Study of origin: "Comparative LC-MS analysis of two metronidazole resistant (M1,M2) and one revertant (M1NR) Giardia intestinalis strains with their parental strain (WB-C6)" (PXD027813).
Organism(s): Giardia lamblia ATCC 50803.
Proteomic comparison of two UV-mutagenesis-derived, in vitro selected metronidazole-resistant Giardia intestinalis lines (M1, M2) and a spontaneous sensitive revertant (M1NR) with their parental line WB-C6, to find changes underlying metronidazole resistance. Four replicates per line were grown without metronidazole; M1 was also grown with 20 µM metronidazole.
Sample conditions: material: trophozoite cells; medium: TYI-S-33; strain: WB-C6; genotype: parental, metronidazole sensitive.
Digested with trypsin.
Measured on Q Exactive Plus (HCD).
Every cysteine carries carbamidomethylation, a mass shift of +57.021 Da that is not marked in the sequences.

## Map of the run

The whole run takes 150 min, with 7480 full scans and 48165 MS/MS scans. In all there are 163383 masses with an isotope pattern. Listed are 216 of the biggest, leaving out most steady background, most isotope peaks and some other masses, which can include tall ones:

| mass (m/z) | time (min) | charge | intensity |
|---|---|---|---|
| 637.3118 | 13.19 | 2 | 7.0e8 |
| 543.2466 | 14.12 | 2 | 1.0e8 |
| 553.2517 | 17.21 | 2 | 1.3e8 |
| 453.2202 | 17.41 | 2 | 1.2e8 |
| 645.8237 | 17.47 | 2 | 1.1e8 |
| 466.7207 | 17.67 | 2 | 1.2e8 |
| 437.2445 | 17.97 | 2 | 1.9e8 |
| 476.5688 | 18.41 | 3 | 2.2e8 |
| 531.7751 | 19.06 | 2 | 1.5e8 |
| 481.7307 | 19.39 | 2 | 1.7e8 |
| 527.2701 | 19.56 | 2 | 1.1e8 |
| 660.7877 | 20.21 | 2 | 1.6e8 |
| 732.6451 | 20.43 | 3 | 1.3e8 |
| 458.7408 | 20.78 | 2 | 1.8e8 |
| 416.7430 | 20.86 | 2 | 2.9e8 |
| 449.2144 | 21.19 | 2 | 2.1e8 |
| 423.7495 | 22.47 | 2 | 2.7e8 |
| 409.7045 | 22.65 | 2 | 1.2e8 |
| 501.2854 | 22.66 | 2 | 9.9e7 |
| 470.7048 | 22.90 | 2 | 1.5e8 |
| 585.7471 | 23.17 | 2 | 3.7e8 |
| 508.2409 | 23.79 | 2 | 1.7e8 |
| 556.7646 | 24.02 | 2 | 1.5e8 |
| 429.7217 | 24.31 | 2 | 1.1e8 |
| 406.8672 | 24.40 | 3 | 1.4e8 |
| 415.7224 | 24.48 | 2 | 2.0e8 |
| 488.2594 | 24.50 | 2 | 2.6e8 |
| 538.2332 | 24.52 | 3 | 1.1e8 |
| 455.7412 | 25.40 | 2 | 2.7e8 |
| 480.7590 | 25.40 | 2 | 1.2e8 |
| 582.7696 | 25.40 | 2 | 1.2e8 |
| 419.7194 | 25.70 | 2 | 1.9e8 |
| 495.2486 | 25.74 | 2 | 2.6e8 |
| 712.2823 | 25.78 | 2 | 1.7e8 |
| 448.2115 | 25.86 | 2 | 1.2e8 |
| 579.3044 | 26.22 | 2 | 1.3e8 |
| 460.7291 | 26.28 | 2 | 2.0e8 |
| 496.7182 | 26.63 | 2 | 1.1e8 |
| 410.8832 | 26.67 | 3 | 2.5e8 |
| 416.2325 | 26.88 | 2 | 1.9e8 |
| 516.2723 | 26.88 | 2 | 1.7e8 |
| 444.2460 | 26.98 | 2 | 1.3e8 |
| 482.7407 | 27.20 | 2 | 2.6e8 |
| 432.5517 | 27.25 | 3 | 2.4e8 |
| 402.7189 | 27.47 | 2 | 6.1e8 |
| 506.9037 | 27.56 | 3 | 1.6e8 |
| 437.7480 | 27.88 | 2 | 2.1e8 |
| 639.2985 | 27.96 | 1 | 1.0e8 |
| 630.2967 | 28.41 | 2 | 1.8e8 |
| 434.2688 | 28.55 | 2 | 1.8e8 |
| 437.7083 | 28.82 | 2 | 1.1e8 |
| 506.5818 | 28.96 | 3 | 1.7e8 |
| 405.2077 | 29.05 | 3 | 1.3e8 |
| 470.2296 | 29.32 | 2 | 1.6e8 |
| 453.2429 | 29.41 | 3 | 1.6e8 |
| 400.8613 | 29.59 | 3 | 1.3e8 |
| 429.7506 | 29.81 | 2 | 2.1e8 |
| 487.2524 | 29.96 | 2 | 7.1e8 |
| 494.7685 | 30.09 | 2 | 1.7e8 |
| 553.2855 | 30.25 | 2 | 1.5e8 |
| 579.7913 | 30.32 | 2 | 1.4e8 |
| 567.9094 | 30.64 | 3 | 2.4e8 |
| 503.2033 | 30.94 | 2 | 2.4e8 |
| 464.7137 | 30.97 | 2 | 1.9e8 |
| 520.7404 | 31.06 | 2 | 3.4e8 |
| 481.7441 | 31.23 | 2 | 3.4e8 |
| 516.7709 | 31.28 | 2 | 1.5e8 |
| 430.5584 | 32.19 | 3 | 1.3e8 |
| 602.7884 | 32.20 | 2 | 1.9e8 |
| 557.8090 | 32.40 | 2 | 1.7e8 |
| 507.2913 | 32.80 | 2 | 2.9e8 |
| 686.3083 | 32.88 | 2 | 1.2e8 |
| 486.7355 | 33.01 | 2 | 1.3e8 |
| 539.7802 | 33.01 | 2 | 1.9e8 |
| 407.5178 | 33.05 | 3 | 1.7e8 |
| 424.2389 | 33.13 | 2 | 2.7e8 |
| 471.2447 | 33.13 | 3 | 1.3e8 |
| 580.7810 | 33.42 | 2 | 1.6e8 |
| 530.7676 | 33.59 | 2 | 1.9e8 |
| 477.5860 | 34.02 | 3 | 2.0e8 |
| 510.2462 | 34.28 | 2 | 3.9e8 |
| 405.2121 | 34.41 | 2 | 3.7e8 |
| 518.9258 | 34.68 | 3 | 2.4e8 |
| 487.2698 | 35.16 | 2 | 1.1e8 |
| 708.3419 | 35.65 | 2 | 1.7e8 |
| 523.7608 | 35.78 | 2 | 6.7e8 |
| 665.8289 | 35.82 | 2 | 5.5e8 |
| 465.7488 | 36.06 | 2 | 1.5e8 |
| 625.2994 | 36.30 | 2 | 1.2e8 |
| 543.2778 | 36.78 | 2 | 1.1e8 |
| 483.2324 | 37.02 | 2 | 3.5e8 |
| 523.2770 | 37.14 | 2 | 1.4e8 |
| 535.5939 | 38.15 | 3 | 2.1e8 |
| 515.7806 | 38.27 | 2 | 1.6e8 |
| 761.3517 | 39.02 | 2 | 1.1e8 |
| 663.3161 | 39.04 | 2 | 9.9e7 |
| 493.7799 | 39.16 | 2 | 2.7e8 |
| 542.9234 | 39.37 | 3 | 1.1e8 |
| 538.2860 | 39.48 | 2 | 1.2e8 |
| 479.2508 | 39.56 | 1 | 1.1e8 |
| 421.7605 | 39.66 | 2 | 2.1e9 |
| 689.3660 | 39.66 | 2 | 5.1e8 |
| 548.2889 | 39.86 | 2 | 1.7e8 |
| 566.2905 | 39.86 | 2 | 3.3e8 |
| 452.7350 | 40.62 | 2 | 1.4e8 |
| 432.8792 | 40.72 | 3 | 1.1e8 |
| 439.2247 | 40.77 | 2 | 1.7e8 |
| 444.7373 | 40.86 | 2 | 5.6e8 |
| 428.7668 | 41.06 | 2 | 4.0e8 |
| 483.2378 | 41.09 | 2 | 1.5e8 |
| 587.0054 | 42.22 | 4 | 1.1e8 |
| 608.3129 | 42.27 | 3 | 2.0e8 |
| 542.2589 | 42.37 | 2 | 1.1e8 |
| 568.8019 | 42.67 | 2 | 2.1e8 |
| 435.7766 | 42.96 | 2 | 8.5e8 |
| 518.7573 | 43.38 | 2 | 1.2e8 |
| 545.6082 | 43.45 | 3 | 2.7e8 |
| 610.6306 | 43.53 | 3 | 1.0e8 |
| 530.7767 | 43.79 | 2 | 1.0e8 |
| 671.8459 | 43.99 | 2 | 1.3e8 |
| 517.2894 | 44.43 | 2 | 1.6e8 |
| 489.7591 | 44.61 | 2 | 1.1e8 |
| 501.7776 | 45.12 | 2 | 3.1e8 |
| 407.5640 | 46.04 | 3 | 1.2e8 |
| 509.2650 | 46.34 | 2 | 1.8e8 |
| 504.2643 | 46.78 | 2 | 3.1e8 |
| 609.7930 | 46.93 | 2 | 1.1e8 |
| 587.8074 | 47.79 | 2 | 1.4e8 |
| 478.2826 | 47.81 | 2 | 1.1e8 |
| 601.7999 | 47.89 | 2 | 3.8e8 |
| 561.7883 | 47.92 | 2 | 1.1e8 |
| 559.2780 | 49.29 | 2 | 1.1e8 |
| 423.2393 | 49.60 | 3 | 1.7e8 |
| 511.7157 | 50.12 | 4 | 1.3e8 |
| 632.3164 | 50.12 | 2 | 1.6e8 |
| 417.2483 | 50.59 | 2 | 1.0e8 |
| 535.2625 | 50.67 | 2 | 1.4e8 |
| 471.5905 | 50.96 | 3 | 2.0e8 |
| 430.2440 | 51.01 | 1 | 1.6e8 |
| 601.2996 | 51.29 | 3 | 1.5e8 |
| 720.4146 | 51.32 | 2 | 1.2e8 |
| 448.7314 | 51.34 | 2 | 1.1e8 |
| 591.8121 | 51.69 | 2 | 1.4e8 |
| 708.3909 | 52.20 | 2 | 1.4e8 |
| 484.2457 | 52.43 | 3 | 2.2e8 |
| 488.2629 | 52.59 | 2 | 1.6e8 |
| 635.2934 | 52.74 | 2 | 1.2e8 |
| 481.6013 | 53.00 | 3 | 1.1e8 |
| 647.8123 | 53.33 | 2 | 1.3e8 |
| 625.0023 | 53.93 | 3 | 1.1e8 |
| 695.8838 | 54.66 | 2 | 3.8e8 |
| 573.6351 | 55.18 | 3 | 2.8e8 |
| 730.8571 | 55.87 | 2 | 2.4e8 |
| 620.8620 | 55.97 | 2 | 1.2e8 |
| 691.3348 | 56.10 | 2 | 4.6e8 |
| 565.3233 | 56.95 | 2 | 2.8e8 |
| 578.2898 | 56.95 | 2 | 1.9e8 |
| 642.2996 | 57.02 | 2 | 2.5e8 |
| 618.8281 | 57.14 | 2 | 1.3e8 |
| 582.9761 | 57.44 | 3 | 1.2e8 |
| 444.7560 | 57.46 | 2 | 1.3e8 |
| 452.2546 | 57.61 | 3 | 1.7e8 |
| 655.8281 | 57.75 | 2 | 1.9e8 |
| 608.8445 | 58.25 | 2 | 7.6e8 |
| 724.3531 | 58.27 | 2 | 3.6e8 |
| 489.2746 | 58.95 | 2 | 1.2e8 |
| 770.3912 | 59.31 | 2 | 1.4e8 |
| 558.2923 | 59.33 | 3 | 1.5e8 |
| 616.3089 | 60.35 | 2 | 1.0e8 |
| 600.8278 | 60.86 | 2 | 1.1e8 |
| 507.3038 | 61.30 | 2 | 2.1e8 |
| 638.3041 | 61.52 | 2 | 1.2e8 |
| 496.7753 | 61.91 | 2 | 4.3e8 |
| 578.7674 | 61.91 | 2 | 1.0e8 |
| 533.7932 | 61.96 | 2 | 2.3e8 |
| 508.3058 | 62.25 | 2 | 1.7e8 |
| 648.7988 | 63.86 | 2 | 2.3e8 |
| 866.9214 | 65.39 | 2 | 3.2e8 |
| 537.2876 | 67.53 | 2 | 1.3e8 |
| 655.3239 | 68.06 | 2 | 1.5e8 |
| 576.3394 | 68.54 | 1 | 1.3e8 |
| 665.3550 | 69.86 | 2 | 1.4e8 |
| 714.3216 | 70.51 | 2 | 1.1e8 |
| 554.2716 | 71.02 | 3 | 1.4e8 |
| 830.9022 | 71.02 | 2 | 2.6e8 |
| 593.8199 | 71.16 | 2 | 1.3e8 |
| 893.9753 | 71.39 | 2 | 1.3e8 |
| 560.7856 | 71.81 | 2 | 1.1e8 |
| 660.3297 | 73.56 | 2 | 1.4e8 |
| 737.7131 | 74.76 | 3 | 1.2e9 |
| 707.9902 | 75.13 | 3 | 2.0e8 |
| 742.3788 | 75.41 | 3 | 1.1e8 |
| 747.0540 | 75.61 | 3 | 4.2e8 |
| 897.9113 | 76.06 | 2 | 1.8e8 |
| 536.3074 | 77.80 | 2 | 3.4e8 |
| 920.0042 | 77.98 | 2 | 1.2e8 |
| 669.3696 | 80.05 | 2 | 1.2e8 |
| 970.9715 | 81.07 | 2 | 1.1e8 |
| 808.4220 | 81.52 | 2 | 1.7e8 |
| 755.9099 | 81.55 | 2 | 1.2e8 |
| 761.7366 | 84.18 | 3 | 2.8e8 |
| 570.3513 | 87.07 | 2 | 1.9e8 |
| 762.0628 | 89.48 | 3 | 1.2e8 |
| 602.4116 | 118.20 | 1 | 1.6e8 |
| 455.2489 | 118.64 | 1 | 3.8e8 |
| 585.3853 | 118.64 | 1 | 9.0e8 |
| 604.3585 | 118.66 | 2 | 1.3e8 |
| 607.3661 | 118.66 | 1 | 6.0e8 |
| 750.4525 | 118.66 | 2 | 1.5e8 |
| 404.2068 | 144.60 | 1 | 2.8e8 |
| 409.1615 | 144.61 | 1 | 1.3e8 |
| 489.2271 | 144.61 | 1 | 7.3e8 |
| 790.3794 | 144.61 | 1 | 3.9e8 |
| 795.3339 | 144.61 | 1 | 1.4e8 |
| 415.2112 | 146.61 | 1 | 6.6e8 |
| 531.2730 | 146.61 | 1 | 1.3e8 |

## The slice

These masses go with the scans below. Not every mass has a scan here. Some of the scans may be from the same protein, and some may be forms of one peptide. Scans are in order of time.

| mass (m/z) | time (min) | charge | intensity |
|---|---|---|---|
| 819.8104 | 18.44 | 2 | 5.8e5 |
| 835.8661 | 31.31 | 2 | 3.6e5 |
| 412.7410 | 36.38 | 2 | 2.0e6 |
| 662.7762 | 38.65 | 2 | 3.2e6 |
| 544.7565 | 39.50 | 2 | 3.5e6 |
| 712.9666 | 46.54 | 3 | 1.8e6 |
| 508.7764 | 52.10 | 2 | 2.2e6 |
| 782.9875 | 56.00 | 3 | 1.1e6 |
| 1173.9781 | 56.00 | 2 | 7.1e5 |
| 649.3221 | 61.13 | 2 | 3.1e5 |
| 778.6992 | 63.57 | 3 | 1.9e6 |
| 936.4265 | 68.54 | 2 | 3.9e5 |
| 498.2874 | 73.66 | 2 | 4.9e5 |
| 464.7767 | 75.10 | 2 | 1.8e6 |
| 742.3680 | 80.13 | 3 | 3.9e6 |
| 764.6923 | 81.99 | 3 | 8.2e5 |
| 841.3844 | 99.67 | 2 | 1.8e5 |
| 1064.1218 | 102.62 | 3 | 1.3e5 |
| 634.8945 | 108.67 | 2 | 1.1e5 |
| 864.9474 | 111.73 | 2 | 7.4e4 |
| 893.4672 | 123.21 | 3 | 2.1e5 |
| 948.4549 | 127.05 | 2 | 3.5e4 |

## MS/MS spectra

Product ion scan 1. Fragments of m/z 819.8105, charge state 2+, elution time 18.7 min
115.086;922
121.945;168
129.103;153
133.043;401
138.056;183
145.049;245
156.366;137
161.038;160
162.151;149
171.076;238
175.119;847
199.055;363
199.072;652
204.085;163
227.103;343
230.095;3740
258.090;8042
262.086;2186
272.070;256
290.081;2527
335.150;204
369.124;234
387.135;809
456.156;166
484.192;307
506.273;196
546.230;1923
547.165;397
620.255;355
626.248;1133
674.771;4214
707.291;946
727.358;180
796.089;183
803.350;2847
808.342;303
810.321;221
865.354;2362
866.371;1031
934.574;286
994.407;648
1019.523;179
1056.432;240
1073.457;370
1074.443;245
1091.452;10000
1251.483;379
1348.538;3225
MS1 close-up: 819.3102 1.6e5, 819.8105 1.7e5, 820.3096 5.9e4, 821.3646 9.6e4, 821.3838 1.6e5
Assignments:
m/z 133.043: a1
m/z 175.119: y1
m/z 227.103: int. EP
m/z 230.095: int. PC-CO
m/z 258.090: int. PC
m/z 262.086: a2
m/z 272.070: b2-H2O
m/z 290.081: b2
m/z 335.150: y2
m/z 369.124: b3-H2O
m/z 387.135: b3
m/z 546.230: y10++
m/z 547.165: b4
m/z 620.255: y5
m/z 626.248: y11++
m/z 674.771: y12++
m/z 707.291: y6
m/z 808.342: y7
m/z 865.354: y8
m/z 994.407: y9
m/z 1073.457: y10-H2O
m/z 1074.443: y10-NH3
m/z 1091.452: y10
m/z 1251.483: y11
m/z 1348.538: y12
Peptide: CEPCPEGTSGNNCR at M+1
Assignment confidence: 99%

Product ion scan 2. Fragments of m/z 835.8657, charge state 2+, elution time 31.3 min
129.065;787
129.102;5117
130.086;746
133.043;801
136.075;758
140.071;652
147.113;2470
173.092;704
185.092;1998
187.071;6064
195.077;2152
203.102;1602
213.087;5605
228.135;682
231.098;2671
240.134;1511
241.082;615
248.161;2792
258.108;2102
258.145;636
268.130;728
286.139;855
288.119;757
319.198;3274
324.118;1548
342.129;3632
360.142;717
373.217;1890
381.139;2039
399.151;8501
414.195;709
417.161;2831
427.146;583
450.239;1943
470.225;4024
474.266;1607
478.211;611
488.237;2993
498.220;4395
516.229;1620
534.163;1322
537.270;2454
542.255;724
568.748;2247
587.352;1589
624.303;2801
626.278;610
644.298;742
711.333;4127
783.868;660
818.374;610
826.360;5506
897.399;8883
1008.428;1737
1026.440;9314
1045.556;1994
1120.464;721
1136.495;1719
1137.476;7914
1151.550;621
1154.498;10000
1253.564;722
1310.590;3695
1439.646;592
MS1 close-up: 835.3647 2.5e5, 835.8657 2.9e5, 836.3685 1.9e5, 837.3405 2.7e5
Assignments:
m/z 129.102: y1-H2O
m/z 130.086: y1-NH3
m/z 147.113: y1
m/z 173.092: int. AT
m/z 187.071: int. EG
m/z 203.102: a2
m/z 213.087: b2-H2O
m/z 228.135: int. VQ
m/z 231.098: b2
m/z 248.161: y2
m/z 258.108: int. QE
m/z 268.130: int. EGV-H2O
m/z 286.139: int. EGV
m/z 288.119: int. TEG
m/z 319.198: y3
m/z 342.129: b3-H2O
m/z 360.142: b3
m/z 399.151: b4-H2O
m/z 417.161: b4
m/z 450.239: y4
m/z 488.237: a5
m/z 498.220: b5-H2O
m/z 516.229: b5
m/z 537.270: y5
m/z 568.748: y11-H2O++
m/z 624.303: y6
m/z 626.278: b6-H2O
m/z 711.333: y7
m/z 826.360: y8
m/z 897.399: y9
m/z 1008.428: y10-H2O
m/z 1026.440: y10
m/z 1136.495: y11-H2O
m/z 1137.476: y11-NH3
m/z 1154.498: y11
m/z 1253.564: y12
m/z 1310.590: y13
m/z 1439.646: y14
Peptide: ETEGVQEADSSSMATK at M+1
Assignment confidence: 99%

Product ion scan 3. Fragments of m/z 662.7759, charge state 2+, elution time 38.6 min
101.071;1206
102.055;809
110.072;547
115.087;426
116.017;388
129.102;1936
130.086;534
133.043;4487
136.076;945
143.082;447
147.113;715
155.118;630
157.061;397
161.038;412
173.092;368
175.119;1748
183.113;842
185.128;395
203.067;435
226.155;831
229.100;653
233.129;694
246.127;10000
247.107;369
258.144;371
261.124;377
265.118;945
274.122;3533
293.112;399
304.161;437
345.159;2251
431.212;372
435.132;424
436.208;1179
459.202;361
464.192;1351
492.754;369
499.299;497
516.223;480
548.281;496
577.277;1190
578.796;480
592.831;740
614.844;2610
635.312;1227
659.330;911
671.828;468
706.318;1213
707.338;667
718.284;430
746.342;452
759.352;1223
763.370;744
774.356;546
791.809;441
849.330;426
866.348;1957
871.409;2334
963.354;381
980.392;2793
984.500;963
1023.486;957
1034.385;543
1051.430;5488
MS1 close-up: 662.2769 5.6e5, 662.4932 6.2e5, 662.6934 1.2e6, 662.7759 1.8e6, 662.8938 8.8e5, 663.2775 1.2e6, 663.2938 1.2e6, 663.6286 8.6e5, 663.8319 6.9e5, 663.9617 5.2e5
Assignments:
m/z 102.055: Imm-E
m/z 133.043: a1
m/z 175.119: y1
m/z 185.128: int. LA
m/z 246.127: a2
m/z 274.122: b2
m/z 304.161: y2
m/z 345.159: b3
m/z 459.202: b4
m/z 464.192: y3
m/z 577.277: y4
m/z 706.318: y5
m/z 849.330: y6-NH3
m/z 866.348: y6
m/z 980.392: y7
m/z 1051.430: y8
Peptide: CLANCELCER
Assignment confidence: 99%

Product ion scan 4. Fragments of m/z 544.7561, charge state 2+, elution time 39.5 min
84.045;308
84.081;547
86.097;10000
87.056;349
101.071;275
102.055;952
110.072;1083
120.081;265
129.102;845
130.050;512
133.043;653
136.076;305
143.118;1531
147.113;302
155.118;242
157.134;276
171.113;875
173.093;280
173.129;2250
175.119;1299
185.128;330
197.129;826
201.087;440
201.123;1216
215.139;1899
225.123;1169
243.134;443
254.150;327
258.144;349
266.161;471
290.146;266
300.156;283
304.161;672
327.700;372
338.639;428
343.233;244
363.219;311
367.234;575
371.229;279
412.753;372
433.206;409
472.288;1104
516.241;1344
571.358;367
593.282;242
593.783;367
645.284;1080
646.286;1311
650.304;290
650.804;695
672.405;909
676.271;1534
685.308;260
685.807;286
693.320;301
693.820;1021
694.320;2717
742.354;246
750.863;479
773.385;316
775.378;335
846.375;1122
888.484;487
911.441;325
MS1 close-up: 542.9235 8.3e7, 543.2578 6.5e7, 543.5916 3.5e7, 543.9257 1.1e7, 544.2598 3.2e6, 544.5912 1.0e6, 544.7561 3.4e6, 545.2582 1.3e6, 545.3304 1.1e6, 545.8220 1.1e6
Assignments:
m/z 84.045: Imm-E-H2O
m/z 86.097: Imm-L/I
m/z 102.055: a1
m/z 133.043: Imm-C(cam)
m/z 175.119: y1
m/z 215.139: a2
m/z 225.123: b2-H2O
m/z 243.134: b2
m/z 290.146: y2
m/z 300.156: b3
m/z 338.639: y5++
m/z 516.241: y4
m/z 676.271: y5
m/z 846.375: y7
Peptide: EIGICPEDR
Assignment confidence: 99%

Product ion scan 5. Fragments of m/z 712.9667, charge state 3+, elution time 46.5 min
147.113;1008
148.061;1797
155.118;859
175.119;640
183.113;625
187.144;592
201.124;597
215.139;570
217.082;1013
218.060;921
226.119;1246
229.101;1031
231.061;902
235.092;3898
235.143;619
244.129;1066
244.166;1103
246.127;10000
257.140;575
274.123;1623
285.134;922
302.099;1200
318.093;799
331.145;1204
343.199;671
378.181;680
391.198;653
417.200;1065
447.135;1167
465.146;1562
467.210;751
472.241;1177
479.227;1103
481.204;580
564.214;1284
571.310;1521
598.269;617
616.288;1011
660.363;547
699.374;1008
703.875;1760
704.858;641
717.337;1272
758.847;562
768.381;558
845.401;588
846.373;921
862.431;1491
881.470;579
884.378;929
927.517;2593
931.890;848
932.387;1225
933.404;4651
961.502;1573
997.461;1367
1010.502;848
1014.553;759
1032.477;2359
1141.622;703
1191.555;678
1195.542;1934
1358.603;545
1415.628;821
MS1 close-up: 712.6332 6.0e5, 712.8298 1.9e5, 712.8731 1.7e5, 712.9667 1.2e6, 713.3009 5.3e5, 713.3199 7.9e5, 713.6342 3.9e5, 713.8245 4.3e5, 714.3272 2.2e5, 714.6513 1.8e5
Assignments:
m/z 147.113: y1
m/z 201.124: y2-NH3
m/z 217.082: int. SE
m/z 218.060: int. GC
m/z 246.127: a2
m/z 274.123: b2
m/z 331.145: b3
m/z 378.181: y3
m/z 417.200: int. VSET
m/z 467.210: y8++
m/z 479.227: y4
m/z 598.269: y10++
m/z 616.288: y5
m/z 717.337: y6
m/z 758.847: y13++
m/z 846.373: y7
m/z 931.890: y16++
m/z 932.387: y16++ iso1
m/z 933.404: y8
m/z 1032.477: y9
m/z 1195.542: y10
m/z 1358.603: y11
m/z 1415.628: y12
Peptide: CLGCETGYYVSETHTCAK at M+1
Assignment confidence: 99%

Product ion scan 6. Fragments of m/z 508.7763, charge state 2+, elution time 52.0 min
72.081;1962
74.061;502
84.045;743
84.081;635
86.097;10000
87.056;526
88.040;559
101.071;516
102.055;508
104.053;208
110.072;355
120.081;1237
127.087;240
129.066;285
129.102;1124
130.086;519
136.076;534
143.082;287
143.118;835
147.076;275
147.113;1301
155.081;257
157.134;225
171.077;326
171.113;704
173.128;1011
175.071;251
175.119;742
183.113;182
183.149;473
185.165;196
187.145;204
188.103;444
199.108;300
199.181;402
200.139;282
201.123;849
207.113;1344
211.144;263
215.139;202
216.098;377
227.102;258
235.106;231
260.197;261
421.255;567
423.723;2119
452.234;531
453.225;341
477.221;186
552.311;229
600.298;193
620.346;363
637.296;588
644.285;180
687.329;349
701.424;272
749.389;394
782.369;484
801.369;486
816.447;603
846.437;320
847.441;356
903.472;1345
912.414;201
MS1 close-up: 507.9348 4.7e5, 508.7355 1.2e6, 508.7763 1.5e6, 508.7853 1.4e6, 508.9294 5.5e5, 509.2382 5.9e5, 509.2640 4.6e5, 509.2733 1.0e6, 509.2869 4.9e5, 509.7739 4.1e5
Assignments:
m/z 84.045: Imm-E-H2O
m/z 84.081: Imm-K-NH3
m/z 86.097: Imm-L/I
m/z 102.055: Imm-E
m/z 127.087: int. GP-CO
m/z 129.102: y1-H2O
m/z 130.086: y1-NH3
m/z 143.118: a2
m/z 147.113: y1
m/z 155.081: int. GP
m/z 171.113: b2
m/z 173.128: int. SL-CO
m/z 183.113: int. SL-H2O
m/z 199.108: int. PE-CO
m/z 201.123: int. SL
m/z 227.102: int. PE
m/z 260.197: y2
m/z 423.723: y7++
m/z 452.234: y8++
m/z 620.346: y5
m/z 749.389: y6
m/z 846.437: y7
Peptide: LGPECSLLK
Assignment confidence: 99%

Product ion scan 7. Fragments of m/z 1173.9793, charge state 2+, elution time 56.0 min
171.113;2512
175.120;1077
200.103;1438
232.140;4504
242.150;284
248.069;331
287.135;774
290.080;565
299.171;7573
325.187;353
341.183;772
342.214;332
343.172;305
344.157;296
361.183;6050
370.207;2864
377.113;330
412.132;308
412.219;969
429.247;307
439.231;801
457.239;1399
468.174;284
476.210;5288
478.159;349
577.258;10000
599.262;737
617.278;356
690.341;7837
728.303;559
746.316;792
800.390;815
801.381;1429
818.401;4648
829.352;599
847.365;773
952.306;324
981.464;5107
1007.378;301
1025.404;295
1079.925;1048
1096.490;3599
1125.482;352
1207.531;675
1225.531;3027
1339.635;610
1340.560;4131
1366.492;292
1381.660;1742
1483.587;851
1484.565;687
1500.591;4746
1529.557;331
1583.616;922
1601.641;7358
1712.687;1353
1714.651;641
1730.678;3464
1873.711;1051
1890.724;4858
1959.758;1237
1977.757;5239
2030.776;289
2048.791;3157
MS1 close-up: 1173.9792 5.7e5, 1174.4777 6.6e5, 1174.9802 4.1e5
Assignments:
m/z 171.113: b2
m/z 175.120: y1
m/z 200.103: int. QA
m/z 232.140: y2
m/z 242.150: int. IQ
m/z 248.069: int. SC
m/z 287.135: int. QAS
m/z 290.080: int. CE
m/z 299.171: b3
m/z 342.214: a4
m/z 343.172: y3-H2O
m/z 344.157: y3-NH3
m/z 361.183: y3
m/z 370.207: b4
m/z 377.113: int. SCE
m/z 429.247: a5
m/z 439.231: b5-H2O
m/z 457.239: b5
m/z 476.210: y4
m/z 478.159: int. SCET
m/z 577.258: y5
m/z 599.262: b6-H2O
m/z 617.278: b6
m/z 690.341: y6
m/z 728.303: b7-H2O
m/z 746.316: b7
m/z 800.390: y7-H2O
m/z 801.381: y7-NH3
m/z 818.401: y7
m/z 829.352: b8-H2O
m/z 847.365: b8
m/z 981.464: y8
m/z 1079.925: y18-H2O++
m/z 1096.490: y9
m/z 1207.531: y10-H2O
m/z 1225.531: y10
m/z 1340.560: y11
m/z 1366.492: b12
m/z 1500.591: y12
m/z 1529.557: b13
m/z 1583.616: y13-H2O
m/z 1601.641: y13
m/z 1712.687: y14-H2O
m/z 1730.678: y14
m/z 1873.711: y15-NH3
m/z 1890.724: y15
m/z 1959.758: y16-H2O
m/z 1977.757: y16
m/z 2030.776: y17-H2O
m/z 2048.791: y17
Peptide: GIQASCETCDEDYQLTDEGR
Assignment confidence: 99%

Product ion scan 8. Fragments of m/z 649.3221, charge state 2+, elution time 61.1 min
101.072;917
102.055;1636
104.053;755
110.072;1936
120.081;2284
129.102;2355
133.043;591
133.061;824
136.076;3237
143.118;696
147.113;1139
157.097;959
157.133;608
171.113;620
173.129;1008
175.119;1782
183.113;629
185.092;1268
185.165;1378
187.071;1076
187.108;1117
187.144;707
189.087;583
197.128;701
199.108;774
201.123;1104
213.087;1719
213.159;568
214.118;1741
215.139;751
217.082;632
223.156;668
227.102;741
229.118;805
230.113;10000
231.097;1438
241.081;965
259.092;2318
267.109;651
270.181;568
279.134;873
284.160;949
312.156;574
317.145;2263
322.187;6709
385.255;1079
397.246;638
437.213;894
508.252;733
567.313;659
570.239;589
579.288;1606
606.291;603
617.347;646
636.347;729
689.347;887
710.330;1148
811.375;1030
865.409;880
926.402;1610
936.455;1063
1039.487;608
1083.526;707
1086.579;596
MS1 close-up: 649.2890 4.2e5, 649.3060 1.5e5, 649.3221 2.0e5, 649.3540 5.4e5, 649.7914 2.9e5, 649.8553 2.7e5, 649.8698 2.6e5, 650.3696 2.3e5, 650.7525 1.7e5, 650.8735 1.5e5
Assignments:
m/z 101.072: Imm-Q
m/z 120.081: Imm-F
m/z 136.076: Imm-Y
m/z 175.119: y1
m/z 214.118: b2
m/z 636.347: y5
m/z 865.409: y7
m/z 936.455: y8
m/z 1083.526: y9
Peptide: VNFANDLQYGR at M+1
Assignment confidence: 80%

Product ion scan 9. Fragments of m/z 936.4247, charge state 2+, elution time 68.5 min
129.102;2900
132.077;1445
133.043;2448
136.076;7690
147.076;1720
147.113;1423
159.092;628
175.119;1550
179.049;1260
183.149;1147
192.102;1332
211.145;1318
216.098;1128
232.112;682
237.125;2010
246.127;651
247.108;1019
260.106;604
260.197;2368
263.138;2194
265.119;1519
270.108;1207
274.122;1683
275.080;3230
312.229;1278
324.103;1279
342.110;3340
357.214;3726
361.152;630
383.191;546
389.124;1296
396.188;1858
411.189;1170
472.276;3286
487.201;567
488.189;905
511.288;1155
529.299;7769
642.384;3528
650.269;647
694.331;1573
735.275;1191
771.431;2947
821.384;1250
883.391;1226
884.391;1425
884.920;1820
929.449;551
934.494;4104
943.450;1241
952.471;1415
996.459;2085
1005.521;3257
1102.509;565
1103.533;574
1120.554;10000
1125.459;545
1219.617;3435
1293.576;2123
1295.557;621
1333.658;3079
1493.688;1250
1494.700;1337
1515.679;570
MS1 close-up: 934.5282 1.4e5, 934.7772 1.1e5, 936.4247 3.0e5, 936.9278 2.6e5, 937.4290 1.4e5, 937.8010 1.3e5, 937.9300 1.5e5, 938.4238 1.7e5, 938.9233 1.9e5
Assignments:
m/z 129.102: y1-H2O
m/z 133.043: Imm-C(cam)
m/z 136.076: Imm-Y
m/z 147.113: y1
m/z 216.098: int. TN
m/z 237.125: a2
m/z 247.108: b2-H2O
m/z 260.197: y2
m/z 265.119: b2
m/z 270.108: int. GPD
m/z 275.080: int. NC
m/z 357.214: y3-H2O
m/z 361.152: b3-H2O
m/z 383.191: int. LGPD
m/z 389.124: int. NCN
m/z 472.276: y4
m/z 488.189: int. NCNV
m/z 511.288: y5-H2O
m/z 529.299: y5
m/z 642.384: y6
m/z 735.275: b6-NH3
m/z 771.431: y7
m/z 934.494: y8
m/z 1005.521: y9
m/z 1103.533: y10-NH3
m/z 1120.554: y10
m/z 1219.617: y11
m/z 1333.658: y12
m/z 1493.688: y13
m/z 1494.700: y13 iso1
Peptide: YTNCNVDAYELGPDLK
Assignment confidence: 99%

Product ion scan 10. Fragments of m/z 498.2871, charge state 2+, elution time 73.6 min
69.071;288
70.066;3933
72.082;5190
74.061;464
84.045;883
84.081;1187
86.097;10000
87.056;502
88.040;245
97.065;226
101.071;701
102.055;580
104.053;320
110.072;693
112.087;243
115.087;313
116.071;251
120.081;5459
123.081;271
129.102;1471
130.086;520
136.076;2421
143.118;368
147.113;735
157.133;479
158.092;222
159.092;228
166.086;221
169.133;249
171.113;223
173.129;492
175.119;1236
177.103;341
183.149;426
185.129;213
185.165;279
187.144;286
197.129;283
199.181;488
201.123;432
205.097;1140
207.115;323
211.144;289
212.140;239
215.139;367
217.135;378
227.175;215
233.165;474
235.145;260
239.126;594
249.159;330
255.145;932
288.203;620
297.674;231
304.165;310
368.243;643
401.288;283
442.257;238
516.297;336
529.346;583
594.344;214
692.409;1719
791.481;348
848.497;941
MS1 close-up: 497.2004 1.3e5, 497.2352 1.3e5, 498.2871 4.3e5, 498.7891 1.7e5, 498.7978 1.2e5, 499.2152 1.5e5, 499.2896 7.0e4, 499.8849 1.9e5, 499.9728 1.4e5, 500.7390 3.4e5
Assignments:
m/z 72.082: Imm-V
m/z 84.045: Imm-Q-NH3
m/z 86.097: Imm-L/I
m/z 101.071: Imm-Q
m/z 112.087: Imm-R-NH3
m/z 120.081: Imm-F
m/z 136.076: Imm-Y
m/z 158.092: y1-NH3
m/z 175.119: y1
m/z 177.103: a2
m/z 199.181: int. IL-CO
m/z 205.097: b2
m/z 227.175: int. IL
m/z 288.203: y2
m/z 304.165: b3
m/z 401.288: y3
m/z 529.346: y4
m/z 692.409: y5
m/z 791.481: y6
m/z 848.497: y7
Peptide: FGVYQILR
Assignment confidence: 99%

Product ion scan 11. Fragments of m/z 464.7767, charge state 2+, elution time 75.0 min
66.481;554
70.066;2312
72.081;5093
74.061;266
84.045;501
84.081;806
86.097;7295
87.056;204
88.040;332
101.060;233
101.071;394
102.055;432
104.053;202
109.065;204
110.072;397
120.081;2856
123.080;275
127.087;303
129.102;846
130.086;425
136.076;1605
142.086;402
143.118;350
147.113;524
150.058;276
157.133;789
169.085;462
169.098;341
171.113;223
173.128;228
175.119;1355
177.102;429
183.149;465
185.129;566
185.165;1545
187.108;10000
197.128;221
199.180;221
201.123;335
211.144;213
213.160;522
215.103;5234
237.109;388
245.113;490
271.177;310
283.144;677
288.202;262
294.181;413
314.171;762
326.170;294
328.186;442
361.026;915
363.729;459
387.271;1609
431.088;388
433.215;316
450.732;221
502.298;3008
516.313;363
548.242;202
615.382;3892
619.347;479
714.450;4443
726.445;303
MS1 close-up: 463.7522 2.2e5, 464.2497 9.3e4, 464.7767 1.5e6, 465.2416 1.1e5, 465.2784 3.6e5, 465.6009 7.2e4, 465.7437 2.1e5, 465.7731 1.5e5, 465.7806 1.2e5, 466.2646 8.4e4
Assignments:
m/z 72.081: Imm-V
m/z 86.097: Imm-L/I
m/z 88.040: a1
m/z 175.119: y1
m/z 185.165: int. VL-CO
m/z 187.108: a2
m/z 213.160: int. VL
m/z 215.103: b2
m/z 271.177: y2-NH3
m/z 288.202: y2
m/z 314.171: b3
m/z 328.186: int. VLD
m/z 387.271: y3
m/z 502.298: y4
m/z 615.382: y5
m/z 714.450: y6
Peptide: DVVLDVLR
Assignment confidence: 99%

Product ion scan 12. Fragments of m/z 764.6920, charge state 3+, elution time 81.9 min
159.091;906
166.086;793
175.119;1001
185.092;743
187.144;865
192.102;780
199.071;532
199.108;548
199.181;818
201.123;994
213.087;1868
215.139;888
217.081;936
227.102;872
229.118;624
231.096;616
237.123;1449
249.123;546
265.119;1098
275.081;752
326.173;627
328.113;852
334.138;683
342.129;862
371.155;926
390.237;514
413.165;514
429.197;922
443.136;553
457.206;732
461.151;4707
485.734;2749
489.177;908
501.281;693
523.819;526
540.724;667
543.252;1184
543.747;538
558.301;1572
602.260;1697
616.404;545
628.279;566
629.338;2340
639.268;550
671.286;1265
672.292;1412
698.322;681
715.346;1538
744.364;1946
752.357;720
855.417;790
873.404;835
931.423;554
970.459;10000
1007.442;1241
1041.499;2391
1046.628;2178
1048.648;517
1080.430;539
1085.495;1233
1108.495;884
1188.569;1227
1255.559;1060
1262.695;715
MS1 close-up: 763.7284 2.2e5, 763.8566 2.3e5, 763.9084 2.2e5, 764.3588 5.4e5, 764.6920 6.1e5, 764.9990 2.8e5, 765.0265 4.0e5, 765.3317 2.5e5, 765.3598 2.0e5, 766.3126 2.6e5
Assignments:
m/z 175.119: y1
m/z 199.071: int. SE-H2O
m/z 199.108: int. PT
m/z 201.123: int. IS
m/z 217.081: int. SE
m/z 227.102: int. PE
m/z 229.118: int. DI
m/z 249.123: int. TF
m/z 275.081: b2
m/z 342.129: int. PED
m/z 413.165: int. APED
m/z 485.734: y10++
m/z 489.177: b4
m/z 501.281: y5
m/z 558.301: y6
m/z 602.260: b5
m/z 629.338: y7
m/z 698.322: b6-NH3
m/z 715.346: b6
m/z 744.364: y8
m/z 873.404: y9
m/z 931.423: b8
m/z 970.459: y10
m/z 1041.499: y11
m/z 1085.495: b10-H2O
m/z 1188.569: y12
Peptide: CNVDIISEATFAPEDAGPTGAR at M+1
Assignment confidence: 99%

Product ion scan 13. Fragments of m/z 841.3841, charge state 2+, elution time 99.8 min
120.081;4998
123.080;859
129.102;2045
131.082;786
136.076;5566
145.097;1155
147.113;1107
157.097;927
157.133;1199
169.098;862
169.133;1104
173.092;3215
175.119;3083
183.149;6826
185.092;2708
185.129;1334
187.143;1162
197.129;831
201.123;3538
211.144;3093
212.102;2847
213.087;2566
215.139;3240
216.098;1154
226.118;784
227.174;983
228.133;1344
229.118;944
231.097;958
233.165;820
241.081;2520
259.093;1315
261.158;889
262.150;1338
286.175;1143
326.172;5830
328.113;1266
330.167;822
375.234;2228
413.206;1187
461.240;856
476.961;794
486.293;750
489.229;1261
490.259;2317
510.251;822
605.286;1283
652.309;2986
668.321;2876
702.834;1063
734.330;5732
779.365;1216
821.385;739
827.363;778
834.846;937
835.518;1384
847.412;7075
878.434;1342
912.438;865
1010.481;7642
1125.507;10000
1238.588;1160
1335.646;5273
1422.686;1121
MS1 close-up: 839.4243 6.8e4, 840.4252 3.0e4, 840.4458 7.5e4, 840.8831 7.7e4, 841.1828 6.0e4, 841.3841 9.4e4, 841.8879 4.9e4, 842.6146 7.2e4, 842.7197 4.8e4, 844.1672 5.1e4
Assignments:
m/z 136.076: Imm-Y
m/z 157.097: int. SP-CO
m/z 175.119: y1
m/z 183.149: int. PI-CO
m/z 185.092: int. SP
m/z 201.123: int. LS
m/z 211.144: int. PI
m/z 229.118: int. ID
m/z 231.097: a2
m/z 241.081: b2-H2O
m/z 259.093: b2
m/z 262.150: y2
m/z 326.172: int. PID
m/z 328.113: b3-H2O
m/z 375.234: y3
m/z 490.259: y4
m/z 605.286: y5
m/z 668.321: y11++
m/z 702.834: y12-H2O++
m/z 734.330: y6
m/z 847.412: y7
m/z 1010.481: y8
m/z 1125.507: y9
m/z 1238.588: y10
m/z 1335.646: y11
m/z 1422.686: y12
Peptide: EESPIDYLEDDLSR at M+1
Assignment confidence: 99%

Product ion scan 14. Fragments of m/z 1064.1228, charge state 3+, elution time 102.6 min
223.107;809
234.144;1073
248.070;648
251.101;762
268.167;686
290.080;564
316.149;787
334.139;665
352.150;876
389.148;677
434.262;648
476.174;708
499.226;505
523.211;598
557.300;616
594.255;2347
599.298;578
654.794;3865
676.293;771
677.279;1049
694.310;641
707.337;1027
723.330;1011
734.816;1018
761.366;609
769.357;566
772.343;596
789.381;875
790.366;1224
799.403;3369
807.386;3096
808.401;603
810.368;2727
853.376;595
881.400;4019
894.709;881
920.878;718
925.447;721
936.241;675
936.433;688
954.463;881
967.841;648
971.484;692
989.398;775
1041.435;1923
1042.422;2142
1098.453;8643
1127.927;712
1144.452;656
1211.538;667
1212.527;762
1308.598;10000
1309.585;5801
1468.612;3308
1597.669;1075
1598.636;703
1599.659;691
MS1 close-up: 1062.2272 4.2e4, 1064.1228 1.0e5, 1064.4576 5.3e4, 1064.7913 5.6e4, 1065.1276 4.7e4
Assignments:
m/z 223.107: a2
m/z 234.144: y2
m/z 248.070: int. SC
m/z 251.101: b2
m/z 268.167: int. PLG
m/z 290.080: int. EC
m/z 334.139: b3-H2O
m/z 352.150: b3
m/z 389.148: int. CVE
m/z 434.262: y4
m/z 654.794: y12++
m/z 676.293: b6-H2O
m/z 677.279: b6-NH3
m/z 694.310: b6
m/z 723.330: y6
m/z 734.816: y13++
m/z 789.381: b7-H2O
m/z 790.366: b7-NH3
m/z 807.386: b7
m/z 810.368: y7
m/z 881.400: y8
m/z 936.433: b8-H2O
m/z 954.463: b8
m/z 1041.435: y9
m/z 1098.453: y10
m/z 1211.538: y11
m/z 1308.598: y12
m/z 1468.612: y13
m/z 1597.669: y14
Peptide: SYTLDNIFYESCVECPLGCASCESLSK at M+1
Assignment confidence: 99%

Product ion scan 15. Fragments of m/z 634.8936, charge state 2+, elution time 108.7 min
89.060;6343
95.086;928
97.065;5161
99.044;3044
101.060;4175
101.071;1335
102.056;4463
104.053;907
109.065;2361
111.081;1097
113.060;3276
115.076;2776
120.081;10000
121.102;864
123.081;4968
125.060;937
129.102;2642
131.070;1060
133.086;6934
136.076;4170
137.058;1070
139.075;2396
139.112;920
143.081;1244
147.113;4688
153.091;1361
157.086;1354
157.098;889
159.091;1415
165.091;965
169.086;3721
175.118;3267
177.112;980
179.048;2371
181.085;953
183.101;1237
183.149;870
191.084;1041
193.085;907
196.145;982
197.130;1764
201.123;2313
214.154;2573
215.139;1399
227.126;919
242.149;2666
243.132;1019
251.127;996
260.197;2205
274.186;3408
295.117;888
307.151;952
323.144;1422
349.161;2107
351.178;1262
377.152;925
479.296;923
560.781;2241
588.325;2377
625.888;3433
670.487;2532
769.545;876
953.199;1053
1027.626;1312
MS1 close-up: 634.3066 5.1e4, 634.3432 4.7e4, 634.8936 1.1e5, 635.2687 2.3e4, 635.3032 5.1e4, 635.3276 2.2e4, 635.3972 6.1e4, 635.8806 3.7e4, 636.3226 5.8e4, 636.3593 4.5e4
Assignments:
m/z 101.071: a1
m/z 102.056: Imm-E
m/z 129.102: y1-H2O
m/z 147.113: y1
m/z 214.154: a2
m/z 242.149: b2
m/z 260.197: y2
m/z 625.888: parent-H2O++
m/z 670.487: y6
m/z 769.545: y7
m/z 1027.626: y9
Peptide: QLEEVLLAIIK
Assignment confidence: 30%

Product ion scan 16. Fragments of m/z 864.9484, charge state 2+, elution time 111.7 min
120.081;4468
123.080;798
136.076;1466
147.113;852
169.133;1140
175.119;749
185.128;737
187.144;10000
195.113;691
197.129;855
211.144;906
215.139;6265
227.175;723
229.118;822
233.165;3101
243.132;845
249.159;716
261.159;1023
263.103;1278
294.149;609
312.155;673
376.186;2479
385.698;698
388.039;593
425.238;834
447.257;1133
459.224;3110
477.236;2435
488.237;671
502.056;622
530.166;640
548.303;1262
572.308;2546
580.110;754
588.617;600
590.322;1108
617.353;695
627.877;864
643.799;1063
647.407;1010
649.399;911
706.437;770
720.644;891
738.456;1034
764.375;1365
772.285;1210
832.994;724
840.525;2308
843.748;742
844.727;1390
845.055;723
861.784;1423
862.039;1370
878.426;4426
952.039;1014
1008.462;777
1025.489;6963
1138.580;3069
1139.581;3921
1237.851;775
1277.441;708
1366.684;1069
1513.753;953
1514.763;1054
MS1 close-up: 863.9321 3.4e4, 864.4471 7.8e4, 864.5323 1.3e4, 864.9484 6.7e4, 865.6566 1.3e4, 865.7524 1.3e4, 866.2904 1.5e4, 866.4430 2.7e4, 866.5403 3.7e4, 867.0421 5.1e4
Assignments:
m/z 120.081: Imm-F
m/z 147.113: y1
m/z 187.144: a2
m/z 197.129: b2-H2O
m/z 215.139: b2
m/z 227.175: int. LL
m/z 229.118: int. DL
m/z 233.165: int. IF-CO
m/z 261.159: int. IF
m/z 263.103: int. FD
m/z 376.186: int. IFD
m/z 447.257: y4
m/z 459.224: b4-H2O
m/z 477.236: b4
m/z 548.303: y5
m/z 572.308: b5-H2O
m/z 590.322: b5
m/z 764.375: y7
m/z 878.426: y8
m/z 1008.462: y9-NH3
m/z 1025.489: y9
m/z 1138.580: y10
m/z 1139.581: y10 iso1
m/z 1366.684: y12
m/z 1513.753: y13
m/z 1514.763: y13 iso1
Peptide: TIFDLLFNSETSNVK at M+1
Assignment confidence: 99%

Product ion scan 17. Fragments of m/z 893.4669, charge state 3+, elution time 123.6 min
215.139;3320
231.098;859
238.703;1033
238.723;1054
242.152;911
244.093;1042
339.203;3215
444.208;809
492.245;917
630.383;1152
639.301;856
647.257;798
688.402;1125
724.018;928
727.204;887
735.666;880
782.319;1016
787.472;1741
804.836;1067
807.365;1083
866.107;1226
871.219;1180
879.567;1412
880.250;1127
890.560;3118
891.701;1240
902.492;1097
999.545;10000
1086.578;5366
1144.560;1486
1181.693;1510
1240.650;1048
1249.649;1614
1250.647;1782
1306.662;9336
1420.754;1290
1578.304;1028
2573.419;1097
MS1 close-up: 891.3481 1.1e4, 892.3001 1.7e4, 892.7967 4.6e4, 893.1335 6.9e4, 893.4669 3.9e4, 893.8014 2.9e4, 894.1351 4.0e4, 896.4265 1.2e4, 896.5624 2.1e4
Assignments: none made
Peptide: not identified

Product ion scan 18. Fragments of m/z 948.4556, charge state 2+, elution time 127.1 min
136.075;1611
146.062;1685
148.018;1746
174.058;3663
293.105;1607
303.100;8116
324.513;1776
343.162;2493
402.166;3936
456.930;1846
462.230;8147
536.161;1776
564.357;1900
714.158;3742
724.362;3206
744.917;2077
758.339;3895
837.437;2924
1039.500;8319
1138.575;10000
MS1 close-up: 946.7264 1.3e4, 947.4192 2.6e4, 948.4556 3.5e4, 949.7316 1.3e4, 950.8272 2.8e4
Assignments:
m/z 136.075: Imm-Y
m/z 146.062: a1
m/z 174.058: b1
m/z 303.100: b2
m/z 343.162: int. VDQ
m/z 402.166: b3
m/z 462.230: y4
m/z 724.362: y6
m/z 758.339: b6
m/z 837.437: y7
m/z 1039.500: y9
m/z 1138.575: y10
Peptide: (+42.01)-MEVDQIVSDIYVSEAR
Assignment confidence: 99%

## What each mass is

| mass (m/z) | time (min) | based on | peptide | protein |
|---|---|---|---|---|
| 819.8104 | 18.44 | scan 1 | CEPCPEGTSGNNCR at M+1 | High cysteine membrane protein Group 2 (A8BTH1) |
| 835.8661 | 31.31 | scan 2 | ETEGVQEADSSSMATK at M+1 | RNA helicase (A8BMX7) |
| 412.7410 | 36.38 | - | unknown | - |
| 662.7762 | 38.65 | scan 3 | CLANCELCER | High cysteine membrane protein Group 2 (A8BTH1) |
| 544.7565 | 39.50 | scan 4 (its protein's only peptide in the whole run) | EIGICPEDR | Uncharacterized protein (A8BGP0) (rests on one peptide) |
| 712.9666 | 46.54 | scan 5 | CLGCETGYYVSETHTCAK at M+1 | High cysteine membrane protein Group 2 (A8BTH1) |
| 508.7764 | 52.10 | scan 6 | LGPECSLLK | High cysteine membrane protein Group 2 (A8BTH1) |
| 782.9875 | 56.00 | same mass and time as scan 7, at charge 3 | GIQASCETCDEDYQLTDEGR | High cysteine membrane protein Group 2 (A8BTH1) |
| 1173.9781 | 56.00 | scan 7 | GIQASCETCDEDYQLTDEGR | High cysteine membrane protein Group 2 (A8BTH1) |
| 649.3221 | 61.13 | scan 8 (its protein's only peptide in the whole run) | VNFANDLQYGR at M+1 (uncertain) | Uncharacterized protein (A8BHD5), if the peptide is right (rests on one peptide) |
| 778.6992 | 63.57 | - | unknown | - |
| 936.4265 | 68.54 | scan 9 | YTNCNVDAYELGPDLK | Cysteine protease (A8B4V0) |
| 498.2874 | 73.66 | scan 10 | FGVYQILR | Cysteine protease (A8B4V0) |
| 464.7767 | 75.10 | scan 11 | DVVLDVLR | RNA helicase (A8BMX7) |
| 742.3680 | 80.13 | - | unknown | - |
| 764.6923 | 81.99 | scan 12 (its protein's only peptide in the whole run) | CNVDIISEATFAPEDAGPTGAR at M+1 | Uncharacterized protein (A8BGP0) (rests on one peptide) |
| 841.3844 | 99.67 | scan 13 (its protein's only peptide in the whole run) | EESPIDYLEDDLSR at M+1 | Uncharacterized protein (A8BHD5) (rests on one peptide) |
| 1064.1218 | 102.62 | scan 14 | SYTLDNIFYESCVECPLGCASCESLSK at M+1 | High cysteine membrane protein Group 2 (A8BTH1) |
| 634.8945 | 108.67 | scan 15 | QLEEVLLAIIK (only a guess) | RNA helicase (A8BMX7), if the peptide is right |
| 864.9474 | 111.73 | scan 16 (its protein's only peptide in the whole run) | TIFDLLFNSETSNVK at M+1 | Uncharacterized protein (A8BGP0) (rests on one peptide) |
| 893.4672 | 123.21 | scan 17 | unknown | - |
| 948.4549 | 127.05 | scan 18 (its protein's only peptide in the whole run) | (+42.01)-MEVDQIVSDIYVSEAR | Uncharacterized protein (A8BHD5) (rests on one peptide) |

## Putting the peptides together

- Scans 1, 3, 5, 6, 7 and 14: 6 peptides of High cysteine membrane protein Group 2 (GL50803_0014017, A8BTH1). These scans cover residues 160-193, 251-259, 338-364, 540-557 and 626-635 of its 839 residues.
- Scans 2 and 11: 2 peptides of RNA helicase (GL50803_0096537, A8BMX7). These scans cover residues 338-353 and 432-439 of its 616 residues. Scan 15 may belong here too.
- Scans 4, 12 and 16: 3 peptides of Uncharacterized protein (GL50803_005568, A8BGP0). These scans cover residues 2-16, 41-49 and 72-93 of its 153 residues.
- Scans 9 and 10: 2 peptides of Cysteine protease (GL50803_00114915, A8B4V0). These scans cover residues 114-129 and 385-392 of its 637 residues.
- Scans 13 and 18: 2 peptides of Uncharacterized protein (GL50803_0016070, A8BHD5). These scans cover residues 1-16 and 82-95 of its 737 residues. Scan 8 may belong here too.